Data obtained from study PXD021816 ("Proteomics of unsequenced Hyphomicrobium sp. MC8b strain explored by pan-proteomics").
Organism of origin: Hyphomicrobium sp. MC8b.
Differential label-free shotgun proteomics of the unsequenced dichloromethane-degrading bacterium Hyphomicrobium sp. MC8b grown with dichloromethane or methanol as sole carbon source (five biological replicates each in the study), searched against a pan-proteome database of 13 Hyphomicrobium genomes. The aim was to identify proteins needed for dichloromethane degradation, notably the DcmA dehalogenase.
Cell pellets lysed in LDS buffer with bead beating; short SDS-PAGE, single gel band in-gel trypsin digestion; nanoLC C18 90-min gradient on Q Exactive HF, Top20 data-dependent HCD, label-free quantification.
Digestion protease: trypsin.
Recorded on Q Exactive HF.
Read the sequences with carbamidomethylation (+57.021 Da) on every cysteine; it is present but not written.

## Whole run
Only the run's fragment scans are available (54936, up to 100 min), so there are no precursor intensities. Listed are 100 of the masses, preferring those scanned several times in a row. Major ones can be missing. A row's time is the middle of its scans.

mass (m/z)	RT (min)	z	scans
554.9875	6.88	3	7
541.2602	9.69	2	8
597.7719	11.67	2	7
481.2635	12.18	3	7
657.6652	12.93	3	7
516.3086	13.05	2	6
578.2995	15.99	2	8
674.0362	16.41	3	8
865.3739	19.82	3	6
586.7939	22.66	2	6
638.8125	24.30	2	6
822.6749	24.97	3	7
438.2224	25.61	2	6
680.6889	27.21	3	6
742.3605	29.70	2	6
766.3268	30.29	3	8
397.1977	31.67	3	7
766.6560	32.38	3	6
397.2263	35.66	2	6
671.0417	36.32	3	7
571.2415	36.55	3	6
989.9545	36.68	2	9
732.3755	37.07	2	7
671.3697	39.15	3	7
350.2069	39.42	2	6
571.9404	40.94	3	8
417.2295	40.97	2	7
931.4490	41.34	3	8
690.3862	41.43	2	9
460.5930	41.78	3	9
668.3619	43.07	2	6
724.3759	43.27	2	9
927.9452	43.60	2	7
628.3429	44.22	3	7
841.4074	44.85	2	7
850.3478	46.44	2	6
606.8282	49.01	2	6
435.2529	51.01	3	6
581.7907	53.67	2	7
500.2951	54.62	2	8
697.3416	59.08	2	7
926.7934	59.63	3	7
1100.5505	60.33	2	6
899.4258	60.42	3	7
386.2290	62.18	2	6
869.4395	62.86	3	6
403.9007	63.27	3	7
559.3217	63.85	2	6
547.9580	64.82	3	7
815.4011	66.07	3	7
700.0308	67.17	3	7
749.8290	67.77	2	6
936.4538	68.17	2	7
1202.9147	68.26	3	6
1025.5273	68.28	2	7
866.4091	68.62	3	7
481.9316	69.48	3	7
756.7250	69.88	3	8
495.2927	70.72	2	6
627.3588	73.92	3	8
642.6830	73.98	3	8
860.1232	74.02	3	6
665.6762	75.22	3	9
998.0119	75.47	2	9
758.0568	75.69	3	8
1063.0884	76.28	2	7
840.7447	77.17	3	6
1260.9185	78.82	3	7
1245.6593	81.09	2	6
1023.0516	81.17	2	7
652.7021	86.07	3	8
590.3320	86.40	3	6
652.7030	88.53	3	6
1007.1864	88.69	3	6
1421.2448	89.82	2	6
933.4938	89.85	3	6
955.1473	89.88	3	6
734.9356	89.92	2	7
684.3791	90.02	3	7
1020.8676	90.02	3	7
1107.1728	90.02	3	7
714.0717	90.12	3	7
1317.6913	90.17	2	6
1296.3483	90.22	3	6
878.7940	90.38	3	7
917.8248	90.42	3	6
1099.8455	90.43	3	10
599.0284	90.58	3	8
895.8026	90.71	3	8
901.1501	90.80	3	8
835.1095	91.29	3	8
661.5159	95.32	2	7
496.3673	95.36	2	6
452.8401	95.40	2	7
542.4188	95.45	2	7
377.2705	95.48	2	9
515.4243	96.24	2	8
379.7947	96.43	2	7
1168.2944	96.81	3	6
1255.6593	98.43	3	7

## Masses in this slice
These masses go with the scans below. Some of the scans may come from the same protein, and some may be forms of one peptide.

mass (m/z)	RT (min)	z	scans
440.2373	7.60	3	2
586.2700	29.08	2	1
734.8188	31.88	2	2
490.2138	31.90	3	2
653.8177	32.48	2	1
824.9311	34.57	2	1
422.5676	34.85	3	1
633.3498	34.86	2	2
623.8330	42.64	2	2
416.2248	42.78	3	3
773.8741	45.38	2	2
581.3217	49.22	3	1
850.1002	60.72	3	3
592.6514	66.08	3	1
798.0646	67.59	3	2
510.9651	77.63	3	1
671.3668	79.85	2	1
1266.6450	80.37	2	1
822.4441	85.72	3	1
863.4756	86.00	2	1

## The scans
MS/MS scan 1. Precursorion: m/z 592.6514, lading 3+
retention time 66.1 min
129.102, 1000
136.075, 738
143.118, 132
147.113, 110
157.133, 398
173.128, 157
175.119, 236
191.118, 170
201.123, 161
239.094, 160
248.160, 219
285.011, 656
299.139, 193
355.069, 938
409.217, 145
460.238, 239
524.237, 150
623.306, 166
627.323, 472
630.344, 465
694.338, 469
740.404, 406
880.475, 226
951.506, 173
Fragment assignments: none made
Leading candidate: unassigned

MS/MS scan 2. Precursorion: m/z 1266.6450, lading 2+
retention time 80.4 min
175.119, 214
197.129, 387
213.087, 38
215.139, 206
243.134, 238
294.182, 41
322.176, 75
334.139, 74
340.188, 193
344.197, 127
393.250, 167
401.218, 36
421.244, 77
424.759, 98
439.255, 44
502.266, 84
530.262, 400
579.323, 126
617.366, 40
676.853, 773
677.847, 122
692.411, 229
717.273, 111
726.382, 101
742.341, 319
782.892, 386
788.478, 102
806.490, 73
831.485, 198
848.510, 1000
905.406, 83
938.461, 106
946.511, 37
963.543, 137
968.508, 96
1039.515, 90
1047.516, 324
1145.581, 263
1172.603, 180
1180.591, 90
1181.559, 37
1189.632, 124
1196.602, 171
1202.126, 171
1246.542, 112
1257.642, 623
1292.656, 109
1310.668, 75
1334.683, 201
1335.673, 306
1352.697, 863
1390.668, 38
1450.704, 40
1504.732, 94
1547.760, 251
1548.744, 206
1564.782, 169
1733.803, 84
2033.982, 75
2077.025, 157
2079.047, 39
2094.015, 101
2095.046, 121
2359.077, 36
Fragment assignments: 175.12 (y(1)) | 197.13 (int(PV)) | 213.09 (int(PD)) | 215.14 (a(2)) | 243.13 (b(2)) | 294.18 (int(PVP)) | 322.18 (b(3)-H2O) | 334.14 (int(FGE)) | 340.19 (b(3)) | 344.20 (int(PVF)) | 393.25 (int(PVPV)) | 401.22 (int(PVFG)) | 421.24 (b(4)-H2O) | 439.26 (b(4)) | 530.26 (int(PVFGE)) | 579.32 (y(4)) | 617.37 (b(6)-H2O) | 676.85 (y(10)++) | 717.27 (int(PDYPED)) | 782.89 (y(12)++) | 831.49 (y(6)-NH3) | 848.51 (y(6)) | 946.51 (y(7)-NH3) | 963.54 (y(7)) | 968.51 (b(9)) | 1047.52 (y(17)++) | 1145.58 (y(19)++) | 1172.60 (y(9)-NH3) | 1180.59 (b(11)) | 1189.63 (y(9)) | 1202.13 (y(20)++) | 1257.64 (prec-H2O++) | 1334.68 (y(10)-H2O) | 1335.67 (y(10)-NH3) | 1352.70 (y(10)) | 1450.70 (y(11)-NH3) | 1547.76 (y(12)-NH3) | 1564.78 (y(12)) | 1733.80 (y(14)-NH3) | 2094.02 (y(17))
Leading candidate: ELPVPVFGEPDYPEDLRLQYR
Confidence: 99%
Alternative assignments: n/a

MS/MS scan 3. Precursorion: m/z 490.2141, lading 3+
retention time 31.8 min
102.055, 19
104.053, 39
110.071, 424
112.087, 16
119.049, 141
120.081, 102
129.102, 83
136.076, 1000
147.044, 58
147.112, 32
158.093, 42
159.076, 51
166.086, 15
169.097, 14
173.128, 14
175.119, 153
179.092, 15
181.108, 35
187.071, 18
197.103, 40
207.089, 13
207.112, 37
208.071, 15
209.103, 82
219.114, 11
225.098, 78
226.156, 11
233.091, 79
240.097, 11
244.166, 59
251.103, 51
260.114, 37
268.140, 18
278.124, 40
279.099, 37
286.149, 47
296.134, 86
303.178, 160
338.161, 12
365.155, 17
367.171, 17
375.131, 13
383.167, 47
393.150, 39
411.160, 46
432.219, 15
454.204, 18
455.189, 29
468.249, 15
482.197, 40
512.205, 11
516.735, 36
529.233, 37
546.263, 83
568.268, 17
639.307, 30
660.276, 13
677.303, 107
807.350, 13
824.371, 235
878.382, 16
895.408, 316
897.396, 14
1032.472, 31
Fragment assignments: 102.06 (imm. E) | 104.05 (imm. M) | 110.07 (imm. H) | 112.09 (imm. R-NH3) | 120.08 (imm. F) | 136.08 (imm. Y) | 158.09 (y(1)-NH3) | 159.08 (int(AS)) | 175.12 (y(1)) | 181.11 (int(HA-CO)) | 187.07 (int(DA)) | 197.10 (int(SH-CO)) | 207.09 (int(SH-H2O)) | 209.10 (int(HA)) | 219.11 (int(AF)) | 225.10 (int(SH)) | 251.10 (a(2)) | 278.12 (int(ASH-H2O)) | 279.10 (b(2)) | 286.15 (y(2)-NH3) | 296.13 (int(ASH)) | 303.18 (y(2)) | 367.17 (int(ASHA)) | 375.13 (int(MNE)) | 411.16 (int(DASH)) | 432.22 (y(3)) | 516.74 (y(8)++) | 529.23 (y(4)-NH3) | 546.26 (y(4)) | 660.28 (y(5)-NH3) | 677.30 (y(5)) | 807.35 (y(6)-NH3) | 824.37 (y(6)) | 878.38 (y(7)-NH3) | 895.41 (y(7)) | 1032.47 (y(8))
Leading candidate: YDASHAFMNEQR
Confidence: 99%
Alternative assignments: n/a
Protein: Carboxymethylenebutenolidase (SAMN04488557_0411, A0A1I7MV61, Hyphomicrobium facile)

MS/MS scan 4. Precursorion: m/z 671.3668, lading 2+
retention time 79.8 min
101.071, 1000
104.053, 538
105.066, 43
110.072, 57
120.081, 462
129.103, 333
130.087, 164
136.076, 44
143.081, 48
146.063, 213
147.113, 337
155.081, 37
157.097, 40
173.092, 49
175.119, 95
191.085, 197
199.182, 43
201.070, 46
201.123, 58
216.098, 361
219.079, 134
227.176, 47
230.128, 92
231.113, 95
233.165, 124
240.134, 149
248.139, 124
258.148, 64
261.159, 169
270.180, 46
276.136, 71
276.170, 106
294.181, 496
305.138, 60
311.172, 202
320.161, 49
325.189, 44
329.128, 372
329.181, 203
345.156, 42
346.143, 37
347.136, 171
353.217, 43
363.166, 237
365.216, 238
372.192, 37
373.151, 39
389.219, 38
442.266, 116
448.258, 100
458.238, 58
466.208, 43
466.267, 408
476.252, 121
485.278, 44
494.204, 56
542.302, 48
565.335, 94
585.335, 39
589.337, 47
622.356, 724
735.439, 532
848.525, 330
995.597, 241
Fragment assignments: 101.07 (imm. Q) | 104.05 (imm. M) | 120.08 (imm. F) | 129.10 (y(1)-H2O) | 130.09 (y(1)-NH3) | 147.11 (y(1)) | 155.08 (int(TA-H2O)) | 157.10 (int(GV)) | 173.09 (int(TA)) | 191.09 (a(2)) | 199.18 (int(LL-CO)) | 201.07 (b(2)-H2O) | 201.12 (int(VT)) | 216.10 (int(SQ)) | 219.08 (b(2)) | 227.18 (int(LL)) | 233.17 (int(FL-CO)) | 248.14 (int(QF-CO)) | 261.16 (int(FL)) | 270.18 (int(LGV)) | 276.14 (int(QF)) | 276.17 (y(2)-H2O) | 294.18 (y(2)) | 320.16 (int(TAF)) | 329.13 (b(3)-H2O) | 329.18 (int(GVTA)) | 345.16 (int(SQF-H2O)) | 347.14 (b(3)) | 363.17 (int(SQF)) | 365.22 (y(3)) | 389.22 (int(QFL)) | 448.26 (y(4)-H2O) | 466.27 (y(4)) | 476.25 (int(SQFL)) | 494.20 (b(4)) | 565.34 (y(5)) | 622.36 (y(6)) | 735.44 (y(7)) | 848.53 (y(8)) | 995.60 (y(9))
Leading candidate: MSQFLLGVTAFK
Confidence: 99%
Alternative assignments: n/a

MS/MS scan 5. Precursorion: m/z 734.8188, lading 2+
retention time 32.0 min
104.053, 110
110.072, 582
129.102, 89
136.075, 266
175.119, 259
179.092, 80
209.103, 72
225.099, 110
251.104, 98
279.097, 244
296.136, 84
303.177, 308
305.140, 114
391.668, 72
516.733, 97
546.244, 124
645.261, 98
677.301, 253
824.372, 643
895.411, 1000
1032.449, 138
The same neutral mass as scan 3, in a different charge state and at about the same time. Shared peaks include scan 3's b(2), y(1), y(2), y(5), y(6), y(7) and y(8)++.
Fragment assignments: 104.05 (imm. M) | 110.07 (imm. H) | 136.08 (imm. Y) | 175.12 (y(1)) | 209.10 (int(HA)) | 225.10 (int(SH)) | 251.10 (a(2)) | 279.10 (b(2)) | 296.14 (int(ASH)) | 303.18 (y(2)) | 516.73 (y(8)++) | 645.26 (b(6)) | 677.30 (y(5)) | 824.37 (y(6)) | 895.41 (y(7))
Leading candidate: YDASHAFMNEQR
Confidence: 99%
Alternative assignments: n/a
Protein: Carboxymethylenebutenolidase (SAMN04488557_0411, A0A1I7MV61, Hyphomicrobium facile)

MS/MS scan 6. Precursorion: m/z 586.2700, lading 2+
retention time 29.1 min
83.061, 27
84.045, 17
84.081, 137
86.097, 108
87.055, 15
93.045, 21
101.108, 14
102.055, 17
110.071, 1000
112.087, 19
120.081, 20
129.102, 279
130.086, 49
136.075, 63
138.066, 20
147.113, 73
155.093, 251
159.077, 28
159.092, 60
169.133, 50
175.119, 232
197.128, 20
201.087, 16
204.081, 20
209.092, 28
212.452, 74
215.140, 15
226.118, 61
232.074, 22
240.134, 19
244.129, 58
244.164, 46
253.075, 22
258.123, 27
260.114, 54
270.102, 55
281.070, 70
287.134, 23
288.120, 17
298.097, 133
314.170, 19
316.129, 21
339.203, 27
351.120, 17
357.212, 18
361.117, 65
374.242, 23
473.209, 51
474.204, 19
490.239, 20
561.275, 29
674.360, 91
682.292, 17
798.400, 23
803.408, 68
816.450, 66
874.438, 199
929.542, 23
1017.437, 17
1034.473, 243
Fragment assignments: 84.05 (imm. E-H2O) | 86.10 (imm. L/I) | 102.06 (imm. E) | 110.07 (imm. H) | 112.09 (imm. R-NH3) | 159.09 (imm. W) | 175.12 (y(1)) | 201.09 (int(AE)) | 204.08 (int(CA-CO)) | 232.07 (int(CA)) | 258.12 (int(AW)) | 270.10 (a(2)) | 287.13 (y(2)-NH3) | 298.10 (b(2)) | 314.17 (int(AEL)) | 316.13 (int(WE)) | 351.12 (b(3)-H2O) | 361.12 (int(CAE)) | 473.21 (y(3)-NH3) | 474.20 (int(CAEL)) | 490.24 (y(3)) | 561.28 (y(4)) | 674.36 (y(5)) | 682.29 (b(6)) | 803.41 (y(6)) | 874.44 (y(7)) | 1017.44 (y(8)-NH3) | 1034.47 (y(8))
Leading candidate: HCAELAWER
Confidence: 99%
Alternative assignments: n/a
Protein: Carboxymethylenebutenolidase (SAMN04488557_0411, A0A1I7MV61, Hyphomicrobium facile)
Further peaks fit a co-eluting peptide: DKLNQSLGGIK (2+), giving 147.11 (y(1)) | 244.13 (b(2)) | 357.21 (b(3)) | 374.24 (y(4)) | 816.45 (y(8)) | 929.54 (y(9))

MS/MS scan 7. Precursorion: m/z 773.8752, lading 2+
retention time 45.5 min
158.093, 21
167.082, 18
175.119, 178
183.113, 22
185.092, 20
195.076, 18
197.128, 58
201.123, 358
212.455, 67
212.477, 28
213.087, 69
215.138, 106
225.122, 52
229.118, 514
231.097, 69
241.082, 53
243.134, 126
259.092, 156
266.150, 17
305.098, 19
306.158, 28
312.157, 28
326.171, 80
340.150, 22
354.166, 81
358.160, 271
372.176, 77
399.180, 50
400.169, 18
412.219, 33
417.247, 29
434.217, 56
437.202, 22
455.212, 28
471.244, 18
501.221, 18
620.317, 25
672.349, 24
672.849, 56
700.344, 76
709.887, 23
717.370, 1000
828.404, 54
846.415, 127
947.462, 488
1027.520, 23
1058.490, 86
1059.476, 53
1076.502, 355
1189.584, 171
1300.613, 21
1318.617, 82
Fragment assignments: none made
Leading candidate: not identified

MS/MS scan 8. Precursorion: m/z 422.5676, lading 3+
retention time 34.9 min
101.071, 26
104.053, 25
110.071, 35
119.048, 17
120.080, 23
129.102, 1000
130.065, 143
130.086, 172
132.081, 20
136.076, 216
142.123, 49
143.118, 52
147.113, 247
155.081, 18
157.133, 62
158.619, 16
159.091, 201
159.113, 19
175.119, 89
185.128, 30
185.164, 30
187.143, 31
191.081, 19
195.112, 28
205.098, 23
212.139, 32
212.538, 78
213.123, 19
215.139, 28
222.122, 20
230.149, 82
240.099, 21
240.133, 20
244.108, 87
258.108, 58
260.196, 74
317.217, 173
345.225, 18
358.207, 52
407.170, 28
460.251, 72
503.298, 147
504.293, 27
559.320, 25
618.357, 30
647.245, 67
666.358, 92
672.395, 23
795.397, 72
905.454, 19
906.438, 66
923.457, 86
Fragment assignments: 101.07 (imm. Q) | 129.10 (y(1)-H2O) | 130.09 (y(1)-NH3) | 136.08 (imm. Y) | 147.11 (y(1)) | 159.09 (imm. W) | 159.11 (y(3)++) | 187.14 (a(2)) | 212.14 (int(TK-H2O)) | 215.14 (b(2)) | 230.15 (int(TK)) | 240.10 (int(QE-H2O)) | 244.11 (int(WG)) | 258.11 (int(QE)) | 260.20 (y(2)) | 317.22 (y(3)) | 358.21 (int(TKQ)) | 407.17 (int(YWG)) | 503.30 (y(4)) | 666.36 (y(5)) | 795.40 (y(6)) | 905.45 (y(7)-H2O) | 906.44 (y(7)-NH3) | 923.46 (y(7))
Leading candidate: ITKQEYWGLK
Confidence: 99%
Alternative assignments: n/a
Protein: a variant or close relative of Small ribosomal subunit protein bS6 (rpsF, N0B683, Hyphomicrobium denitrificans)

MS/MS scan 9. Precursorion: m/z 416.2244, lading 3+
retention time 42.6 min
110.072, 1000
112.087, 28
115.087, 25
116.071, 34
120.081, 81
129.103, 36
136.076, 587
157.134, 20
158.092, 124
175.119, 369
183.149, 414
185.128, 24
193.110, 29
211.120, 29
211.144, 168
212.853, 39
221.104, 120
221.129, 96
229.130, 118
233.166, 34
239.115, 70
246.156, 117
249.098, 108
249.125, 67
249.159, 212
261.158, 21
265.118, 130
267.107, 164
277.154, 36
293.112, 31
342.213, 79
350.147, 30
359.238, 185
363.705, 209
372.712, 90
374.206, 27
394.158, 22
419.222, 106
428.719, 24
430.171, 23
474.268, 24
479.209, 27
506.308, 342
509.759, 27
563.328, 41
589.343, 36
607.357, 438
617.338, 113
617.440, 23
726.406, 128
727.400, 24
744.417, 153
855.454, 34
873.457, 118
Fragment assignments: 110.07 (imm. H) | 112.09 (imm. R-NH3) | 120.08 (imm. F) | 136.08 (imm. Y) | 157.13 (int(LA-CO)) | 158.09 (y(1)-NH3) | 175.12 (y(1)) | 183.15 (a(2)) | 185.13 (int(LA)) | 211.12 (int(HT-CO)) | 211.14 (b(2)) | 221.10 (int(HT-H2O)) | 221.13 (int(TF-CO)) | 229.13 (y(2)-NH3) | 233.17 (int(FL-CO)) | 239.12 (int(HT)) | 246.16 (y(2)) | 249.10 (int(EH-H2O)) | 249.13 (int(TF)) | 249.16 (int(LY-CO)) | 261.16 (int(FL)) | 265.12 (int(YE-CO)) | 267.11 (int(EH)) | 277.15 (int(LY)) | 293.11 (int(YE)) | 342.21 (y(3)-NH3) | 359.24 (y(3)) | 363.71 (y(6)-H2O++) | 372.71 (y(6)++) | 374.21 (b(3)) | 428.72 (y(7)-NH3++) | 430.17 (int(YEH)) | 506.31 (y(4)) | 509.76 (y(8)-H2O++) | 589.34 (y(5)-H2O) | 607.36 (y(5)) | 726.41 (y(6)-H2O) | 744.42 (y(6)) | 855.45 (y(7)-H2O) | 873.46 (y(7))
Leading candidate: PLYEHTFLAR
Confidence: 99%
Alternative assignments: n/a
Protein: Small ribosomal subunit protein bS6 (rpsF, N0B683, Hyphomicrobium denitrificans)

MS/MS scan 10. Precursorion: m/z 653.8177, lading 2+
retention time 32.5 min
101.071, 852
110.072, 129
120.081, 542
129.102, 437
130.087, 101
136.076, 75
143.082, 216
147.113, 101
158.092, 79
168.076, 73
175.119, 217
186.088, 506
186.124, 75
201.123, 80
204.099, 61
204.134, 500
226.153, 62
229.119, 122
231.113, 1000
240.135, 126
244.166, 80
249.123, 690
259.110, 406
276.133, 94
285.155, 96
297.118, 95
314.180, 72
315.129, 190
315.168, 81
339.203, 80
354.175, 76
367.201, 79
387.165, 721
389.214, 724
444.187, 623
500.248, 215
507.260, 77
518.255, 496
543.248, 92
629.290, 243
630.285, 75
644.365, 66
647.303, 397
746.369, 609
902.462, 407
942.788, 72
Fragment assignments: 101.07 (imm. Q) | 120.08 (imm. F) | 129.10 (y(1)-H2O) | 130.09 (y(1)-NH3) | 147.11 (y(1)) | 158.09 (int(QG-CO)) | 186.09 (int(QG)) | 186.12 (y(2)-H2O) | 201.12 (int(VE-CO)) | 204.13 (y(2)) | 229.12 (int(VE)) | 249.12 (a(2)) | 259.11 (b(2)-H2O) | 276.13 (int(FQ)) | 285.16 (int(QGV)) | 297.12 (int(EGQ-H2O)) | 314.18 (y(3)-H2O) | 315.13 (int(EGQ)) | 315.17 (y(3)-NH3) | 387.17 (b(3)-H2O) | 389.21 (y(4)) | 444.19 (b(4)-H2O) | 500.25 (y(5)-H2O) | 518.26 (y(5)) | 543.25 (b(5)-H2O) | 629.29 (y(6)-H2O) | 647.30 (y(6)) | 746.37 (y(7)) | 902.46 (y(9))
Leading candidate: EFQGVVEEGQGK
Confidence: 99%
Alternative assignments: n/a
Protein: Small ribosomal subunit protein bS6 (rpsF, N0B683, Hyphomicrobium denitrificans)

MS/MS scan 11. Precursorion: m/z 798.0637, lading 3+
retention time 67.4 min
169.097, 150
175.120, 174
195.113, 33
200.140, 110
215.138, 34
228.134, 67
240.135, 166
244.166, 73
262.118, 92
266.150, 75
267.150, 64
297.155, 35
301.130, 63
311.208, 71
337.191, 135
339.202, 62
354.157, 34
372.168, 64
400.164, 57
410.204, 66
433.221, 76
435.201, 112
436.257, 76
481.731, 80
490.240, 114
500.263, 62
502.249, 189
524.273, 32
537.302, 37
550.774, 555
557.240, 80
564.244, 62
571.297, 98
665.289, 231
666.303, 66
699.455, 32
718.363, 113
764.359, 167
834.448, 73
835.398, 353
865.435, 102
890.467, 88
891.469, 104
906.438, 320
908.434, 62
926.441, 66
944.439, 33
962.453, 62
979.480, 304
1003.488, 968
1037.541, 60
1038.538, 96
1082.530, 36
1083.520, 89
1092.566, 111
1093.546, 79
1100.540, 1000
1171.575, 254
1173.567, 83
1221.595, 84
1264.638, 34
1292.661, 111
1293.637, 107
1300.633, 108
Fragment assignments: none made
Leading candidate: unknown

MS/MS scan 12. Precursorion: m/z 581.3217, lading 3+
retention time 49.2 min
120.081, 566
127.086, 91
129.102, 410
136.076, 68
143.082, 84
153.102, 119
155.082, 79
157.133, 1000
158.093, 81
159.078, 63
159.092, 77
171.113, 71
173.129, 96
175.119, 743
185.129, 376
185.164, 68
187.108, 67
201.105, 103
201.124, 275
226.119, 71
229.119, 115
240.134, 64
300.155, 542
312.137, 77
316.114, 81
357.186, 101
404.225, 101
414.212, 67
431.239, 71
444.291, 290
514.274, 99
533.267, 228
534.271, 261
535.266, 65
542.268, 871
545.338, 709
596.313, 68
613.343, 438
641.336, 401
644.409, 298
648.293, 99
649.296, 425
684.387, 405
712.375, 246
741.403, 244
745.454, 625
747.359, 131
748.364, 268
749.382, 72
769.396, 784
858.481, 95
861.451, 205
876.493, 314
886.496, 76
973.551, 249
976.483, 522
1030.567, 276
Fragment assignments: none made
Leading candidate: no confident match
Several fragments fit a peptide of similar m/z: AIDLVDEAASR (2+), giving 175.12 (y(1)) | 185.13 (b(2)) | 300.16 (b(3)) | 404.23 (y(4)) | 533.27 (y(5)) | 648.29 (y(6)) | 747.36 (y(7))

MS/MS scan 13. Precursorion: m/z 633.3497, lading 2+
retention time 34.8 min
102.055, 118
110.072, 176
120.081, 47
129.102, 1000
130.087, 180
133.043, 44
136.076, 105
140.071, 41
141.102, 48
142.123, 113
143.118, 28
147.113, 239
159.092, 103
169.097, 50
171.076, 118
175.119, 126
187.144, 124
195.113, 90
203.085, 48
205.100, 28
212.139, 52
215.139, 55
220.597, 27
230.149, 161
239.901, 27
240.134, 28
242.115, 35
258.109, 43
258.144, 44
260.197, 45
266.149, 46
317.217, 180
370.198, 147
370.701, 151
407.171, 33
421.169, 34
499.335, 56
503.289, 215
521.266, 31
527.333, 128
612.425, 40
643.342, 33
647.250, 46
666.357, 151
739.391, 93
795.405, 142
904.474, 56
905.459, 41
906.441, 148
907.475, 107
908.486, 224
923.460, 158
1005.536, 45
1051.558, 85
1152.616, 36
Same neutral mass as scan 8, at another charge and at about the same time. The peaks in common include scan 8's b(2), y(1), y(2), y(3), y(5), y(6) and y(7).
Fragment assignments: 102.06 (imm. E) | 129.10 (y(1)-H2O) | 130.09 (y(1)-NH3) | 136.08 (imm. Y) | 147.11 (y(1)) | 159.09 (imm. W) | 187.14 (a(2)) | 215.14 (b(2)) | 260.20 (y(2)) | 317.22 (y(3)) | 407.17 (int(YWG)) | 421.17 (int(QEY)) | 666.36 (y(5)) | 795.41 (y(6)) | 905.46 (y(7)-H2O) | 906.44 (y(7)-NH3) | 923.46 (y(7)) | 1051.56 (y(8)) | 1152.62 (y(9))
Leading candidate: ITKQEYWGLK
Confidence: 99%
Alternative assignments: n/a
Protein: a variant or close relative of Small ribosomal subunit protein bS6 (rpsF, N0B683, Hyphomicrobium denitrificans)

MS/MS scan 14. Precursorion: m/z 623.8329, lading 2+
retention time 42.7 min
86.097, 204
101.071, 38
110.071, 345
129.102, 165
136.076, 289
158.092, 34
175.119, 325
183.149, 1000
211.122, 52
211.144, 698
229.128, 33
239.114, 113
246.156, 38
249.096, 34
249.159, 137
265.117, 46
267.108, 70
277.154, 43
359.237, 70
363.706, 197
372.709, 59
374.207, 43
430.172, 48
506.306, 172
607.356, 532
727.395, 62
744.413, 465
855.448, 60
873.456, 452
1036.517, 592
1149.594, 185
Same neutral mass as scan 9, in a different charge state and at about the same time. Shared peaks include that scan's y(1), y(2), y(3), y(4), y(5), y(6), y(6)++ and y(7).
Fragment assignments: 86.10 (imm. L/I) | 110.07 (imm. H) | 136.08 (imm. Y) | 158.09 (y(1)-NH3) | 175.12 (y(1)) | 183.15 (a(2)) | 211.14 (b(2)) | 229.13 (y(2)-NH3) | 239.11 (int(HT)) | 246.16 (y(2)) | 249.10 (int(EH-H2O)) | 249.16 (int(LY-CO)) | 267.11 (int(EH)) | 277.15 (int(LY)) | 359.24 (y(3)) | 363.71 (y(6)-H2O++) | 372.71 (y(6)++) | 374.21 (b(3)) | 430.17 (int(YEH)) | 506.31 (y(4)) | 607.36 (y(5)) | 727.40 (y(6)-NH3) | 744.41 (y(6)) | 855.45 (y(7)-H2O) | 873.46 (y(7)) | 1036.52 (y(8)) | 1149.59 (y(9))
Leading candidate: PLYEHTFLAR
Confidence: 99%
Alternative assignments: n/a
Protein: Small ribosomal subunit protein bS6 (rpsF, N0B683, Hyphomicrobium denitrificans)

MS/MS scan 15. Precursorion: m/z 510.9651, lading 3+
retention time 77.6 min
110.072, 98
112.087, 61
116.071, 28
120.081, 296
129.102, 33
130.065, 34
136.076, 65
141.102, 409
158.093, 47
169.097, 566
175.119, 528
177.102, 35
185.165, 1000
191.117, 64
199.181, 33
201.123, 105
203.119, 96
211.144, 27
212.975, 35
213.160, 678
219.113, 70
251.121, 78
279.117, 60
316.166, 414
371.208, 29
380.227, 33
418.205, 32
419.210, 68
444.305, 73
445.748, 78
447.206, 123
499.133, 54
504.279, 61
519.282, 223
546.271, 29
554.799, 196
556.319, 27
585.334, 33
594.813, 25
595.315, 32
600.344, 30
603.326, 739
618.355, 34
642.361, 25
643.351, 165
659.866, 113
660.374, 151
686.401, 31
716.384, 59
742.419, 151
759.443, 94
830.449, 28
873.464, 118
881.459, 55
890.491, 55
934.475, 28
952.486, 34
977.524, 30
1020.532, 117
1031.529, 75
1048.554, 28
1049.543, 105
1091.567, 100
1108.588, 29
Fragment assignments: 112.09 (imm. R-NH3) | 120.08 (imm. F) | 141.10 (int(PA-CO)) | 158.09 (y(1)-NH3) | 169.10 (int(PA)) | 175.12 (y(1)) | 185.17 (a(2)) | 191.12 (int(AF-CO)) | 211.14 (int(IP)) | 213.16 (b(2)) | 219.11 (int(AF)) | 251.12 (int(FM-CO)) | 279.12 (int(FM)) | 316.17 (int(PAF)) | 380.23 (y(6)++) | 444.31 (y(3)) | 445.75 (y(7)++) | 447.21 (int(PAFM)) | 519.28 (y(8)++) | 546.27 (int(PAFMV)) | 554.80 (y(9)++) | 556.32 (y(4)-NH3) | 594.81 (y(10)-NH3++) | 595.32 (y(10)-NH3++ isotope) | 603.33 (y(10)++) | 642.36 (y(5)-H2O) | 643.35 (y(5)-NH3) | 659.87 (y(11)++) | 660.37 (y(5)) | 742.42 (y(6)-NH3) | 759.44 (y(6)) | 873.46 (y(7)-NH3) | 890.49 (y(7)) | 1020.53 (y(8)-NH3) | 1091.57 (y(9)-NH3) | 1108.59 (y(9))
Leading candidate: VLIPAFMVSELRR
Confidence: 99%
Alternative assignments: n/a
Protein: Flagellar biosynthetic protein FliP (fliP, U3GKR0, Hyphomicrobium denitrificans)

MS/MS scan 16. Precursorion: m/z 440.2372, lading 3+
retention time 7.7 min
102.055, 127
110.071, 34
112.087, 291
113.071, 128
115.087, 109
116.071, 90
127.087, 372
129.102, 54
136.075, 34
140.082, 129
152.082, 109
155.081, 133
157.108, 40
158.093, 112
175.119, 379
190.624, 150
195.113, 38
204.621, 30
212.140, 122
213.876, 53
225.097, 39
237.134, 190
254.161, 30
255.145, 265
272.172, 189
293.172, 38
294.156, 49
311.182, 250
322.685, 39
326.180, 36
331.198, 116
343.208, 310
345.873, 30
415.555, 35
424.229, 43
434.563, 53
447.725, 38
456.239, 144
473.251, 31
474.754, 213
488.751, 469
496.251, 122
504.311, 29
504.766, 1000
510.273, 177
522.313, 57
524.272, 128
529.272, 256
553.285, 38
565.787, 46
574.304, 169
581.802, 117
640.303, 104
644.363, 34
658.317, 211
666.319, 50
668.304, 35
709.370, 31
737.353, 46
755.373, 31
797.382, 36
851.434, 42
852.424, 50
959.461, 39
Fragment assignments: 102.06 (imm. E) | 112.09 (imm. R-NH3) | 127.09 (a(2)) | 155.08 (b(2)) | 157.11 (y(1)-H2O) | 158.09 (y(1)-NH3) | 175.12 (y(1)) | 195.11 (int(PP)) | 204.62 (b(4)++) | 254.16 (y(2)-H2O) | 255.15 (y(2)-NH3) | 272.17 (y(2)) | 293.17 (b(3)-H2O) | 294.16 (b(3)-NH3) | 311.18 (b(3)) | 322.69 (b(6)-NH3++) | 326.18 (y(3)-NH3) | 331.20 (b(6)++) | 343.21 (y(3)) | 424.23 (b(8)++) | 434.56 (prec-NH3+++) | 447.73 (y(8)-NH3++) | 456.24 (y(8)++) | 488.75 (b(9)++) | 496.25 (y(9)-NH3++) | 504.77 (y(9)++) | 524.27 (b(10)++) | 529.27 (y(5)) | 574.30 (y(10)-NH3++) | 640.30 (y(6)-H2O) | 644.36 (b(6)-NH3) | 658.32 (y(6)) | 666.32 (int(PPREGE)) | 797.38 (y(7)-NH3) | 959.46 (b(9)-NH3)
Leading candidate: GPRPPREGEAPR
Confidence: 99%
Alternative assignments: n/a
Protein: a variant or close relative of Small ribosomal subunit protein bS6 (rpsF, N0B683, Hyphomicrobium denitrificans)

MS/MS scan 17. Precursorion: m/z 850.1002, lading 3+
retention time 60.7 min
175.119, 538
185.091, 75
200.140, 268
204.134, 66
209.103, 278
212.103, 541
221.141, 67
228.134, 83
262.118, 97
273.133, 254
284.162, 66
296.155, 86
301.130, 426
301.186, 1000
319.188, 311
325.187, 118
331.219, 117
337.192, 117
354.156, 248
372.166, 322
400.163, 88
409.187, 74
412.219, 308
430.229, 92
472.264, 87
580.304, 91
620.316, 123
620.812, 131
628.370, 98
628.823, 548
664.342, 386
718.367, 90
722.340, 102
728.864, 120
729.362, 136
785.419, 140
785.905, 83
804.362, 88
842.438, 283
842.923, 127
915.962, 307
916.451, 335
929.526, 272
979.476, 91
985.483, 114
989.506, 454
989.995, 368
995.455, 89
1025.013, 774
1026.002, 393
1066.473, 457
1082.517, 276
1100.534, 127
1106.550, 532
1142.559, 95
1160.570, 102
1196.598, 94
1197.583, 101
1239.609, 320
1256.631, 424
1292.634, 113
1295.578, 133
Fragment assignments: none made
Leading candidate: not identified

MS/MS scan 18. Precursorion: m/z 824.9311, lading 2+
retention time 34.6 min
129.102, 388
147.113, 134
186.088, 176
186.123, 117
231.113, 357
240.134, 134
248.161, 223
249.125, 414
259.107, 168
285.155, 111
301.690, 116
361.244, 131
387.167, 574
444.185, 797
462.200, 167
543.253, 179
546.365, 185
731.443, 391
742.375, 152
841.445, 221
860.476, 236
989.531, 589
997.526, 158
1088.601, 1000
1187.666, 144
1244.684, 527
Compared with scan 10, the neutral mass is about 342.23 Da heavier. Recurring here: scan 10's y(1). Moved by the same mass: scan 10's y(2) to 546.37 (y(5) here), y(4) to 731.44 (y(7) here), y(6) to 989.53 (y(9) here), y(7) to 1088.60 (y(10) here), y(9) to 1244.68 (y(12) here).
Fragment assignments: 129.10 (y(1)-H2O) | 147.11 (y(1)) | 186.09 (int(QG)) | 248.16 (y(2)) | 249.13 (a(2)) | 259.11 (b(2)-H2O) | 285.16 (int(QGV)) | 387.17 (b(3)-H2O) | 444.19 (b(4)-H2O) | 462.20 (b(4)) | 543.25 (b(5)-H2O) | 546.37 (y(5)) | 731.44 (y(7)) | 989.53 (y(9)) | 1088.60 (y(10)) | 1187.67 (y(11)) | 1244.68 (y(12))
Leading candidate: EFQGVVEEGQGK[Methyl]VTK
Confidence: 70%
Alternative assignments: n/a
Protein: Small ribosomal subunit protein bS6 (rpsF, N0B683, Hyphomicrobium denitrificans), if the peptide is right

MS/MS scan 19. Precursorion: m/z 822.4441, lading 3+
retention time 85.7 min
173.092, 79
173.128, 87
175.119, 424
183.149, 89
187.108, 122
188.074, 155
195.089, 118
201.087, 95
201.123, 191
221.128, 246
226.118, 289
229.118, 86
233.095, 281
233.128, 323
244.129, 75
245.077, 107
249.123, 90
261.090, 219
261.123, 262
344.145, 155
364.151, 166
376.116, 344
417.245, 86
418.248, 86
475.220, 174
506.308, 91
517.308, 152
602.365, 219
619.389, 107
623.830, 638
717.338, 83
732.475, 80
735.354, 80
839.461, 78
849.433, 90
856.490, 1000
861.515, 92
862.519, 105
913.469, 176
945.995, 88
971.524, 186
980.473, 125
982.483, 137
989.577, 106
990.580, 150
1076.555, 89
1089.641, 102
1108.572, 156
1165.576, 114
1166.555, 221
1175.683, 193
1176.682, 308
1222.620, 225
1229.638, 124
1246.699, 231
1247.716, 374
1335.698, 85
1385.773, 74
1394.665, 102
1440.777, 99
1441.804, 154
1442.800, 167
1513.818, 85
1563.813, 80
Fragment assignments: 173.13 (a(2)) | 175.12 (y(1)) | 201.12 (b(2)) | 344.15 (int(DID)) | 475.22 (int(PYVD)) | 517.31 (y(5)) | 839.46 (y(8)-NH3) | 856.49 (y(8)) | 946.00 (y(17)++) | 971.52 (y(9)) | 1108.57 (y(10)) | 1222.62 (y(11)) | 1335.70 (y(12)) | 1563.81 (y(14))
Leading candidate: LSLPYVDIDLLNHDPLEGLTAR picked at isotope +1
Confidence: 90%
Alternative assignments: n/a
Protein: Two component transcriptional regulator, LuxR family (SAMN04488557_3115, A0A1I7NRV3, Hyphomicrobium facile)

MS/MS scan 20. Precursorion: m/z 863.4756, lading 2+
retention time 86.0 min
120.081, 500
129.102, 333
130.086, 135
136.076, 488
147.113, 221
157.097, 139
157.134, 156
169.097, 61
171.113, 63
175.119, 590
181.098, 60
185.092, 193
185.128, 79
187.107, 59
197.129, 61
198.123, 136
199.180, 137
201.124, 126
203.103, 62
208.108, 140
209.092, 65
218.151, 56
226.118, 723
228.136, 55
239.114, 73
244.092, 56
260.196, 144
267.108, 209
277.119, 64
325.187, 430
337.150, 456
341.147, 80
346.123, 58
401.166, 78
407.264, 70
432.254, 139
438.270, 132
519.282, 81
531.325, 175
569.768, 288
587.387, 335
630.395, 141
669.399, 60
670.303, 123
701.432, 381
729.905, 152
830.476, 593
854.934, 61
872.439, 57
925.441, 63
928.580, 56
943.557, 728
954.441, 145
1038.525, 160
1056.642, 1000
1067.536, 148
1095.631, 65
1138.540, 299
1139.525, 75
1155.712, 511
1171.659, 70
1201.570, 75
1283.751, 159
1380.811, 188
Fragment assignments: 175.12 (y(1)) | 203.10 (a(2)) | 325.19 (int(PQV)) | 341.15 (int(DPQ)) | 346.12 (b(3)) | 432.25 (y(4)) | 438.27 (int(PQVL)) | 531.33 (y(5)) | 630.40 (y(6)) | 670.30 (b(6)) | 701.43 (y(7)) | 830.48 (y(8)) | 943.56 (y(9)) | 1056.64 (y(10)) | 1155.71 (y(11)) | 1380.81 (y(13))
Leading candidate: TEDPQVLLEAVVSVAR
Confidence: 99%
Alternative assignments: n/a
Protein: Two component transcriptional regulator, LuxR family (SAMN04488557_3115, A0A1I7NRV3, Hyphomicrobium facile)

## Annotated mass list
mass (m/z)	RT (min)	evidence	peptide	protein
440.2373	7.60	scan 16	GPRPPREGEAPR	a variant or close relative of rpsF
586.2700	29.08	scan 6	HCAELAWER	Carboxymethylenebutenolidase (A0A1I7MV61)
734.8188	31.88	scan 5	YDASHAFMNEQR	Carboxymethylenebutenolidase (A0A1I7MV61)
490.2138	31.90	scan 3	YDASHAFMNEQR	Carboxymethylenebutenolidase (A0A1I7MV61)
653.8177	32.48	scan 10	EFQGVVEEGQGK	rpsF
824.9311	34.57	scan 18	EFQGVVEEGQGK[Methyl]VTK (uncertain)	rpsF, if the peptide is right
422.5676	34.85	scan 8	ITKQEYWGLK	a variant or close relative of rpsF
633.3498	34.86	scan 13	ITKQEYWGLK	a variant or close relative of rpsF
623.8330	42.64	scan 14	PLYEHTFLAR	rpsF
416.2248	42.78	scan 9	PLYEHTFLAR	rpsF
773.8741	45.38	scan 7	unlabelled	-
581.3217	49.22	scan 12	unlabelled	-
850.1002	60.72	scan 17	unlabelled	-
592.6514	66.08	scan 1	unlabelled	-
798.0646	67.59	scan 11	unlabelled	-
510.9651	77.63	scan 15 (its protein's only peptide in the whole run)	VLIPAFMVSELRR	fliP (rests on one peptide)
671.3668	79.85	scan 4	MSQFLLGVTAFK	-
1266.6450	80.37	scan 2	ELPVPVFGEPDYPEDLRLQYR	-
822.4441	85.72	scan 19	LSLPYVDIDLLNHDPLEGLTAR picked at isotope +1	Two component transcriptional regulator, LuxR family (A0A1I7NRV3)
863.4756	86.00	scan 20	TEDPQVLLEAVVSVAR	Two component transcriptional regulator, LuxR family (A0A1I7NRV3)

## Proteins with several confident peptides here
- Scans 3, 5 and 6: 2 peptides of Carboxymethylenebutenolidase (SAMN04488557_0411, A0A1I7MV61, Hyphomicrobium facile). These scans cover residues 188-199 and 205-213 of its 223 residues.
- Scans 8, 9, 10, 13, 14 and 16: 4 peptides of Small ribosomal subunit protein bS6 (rpsF, N0B683, Hyphomicrobium denitrificans) or of its close relatives. Scan 18 may belong here too.
- Scans 19 and 20: 2 peptides of Two component transcriptional regulator, LuxR family (SAMN04488557_3115, A0A1I7NRV3, Hyphomicrobium facile). These scans cover residues 108-123 and 126-147 of its 207 residues.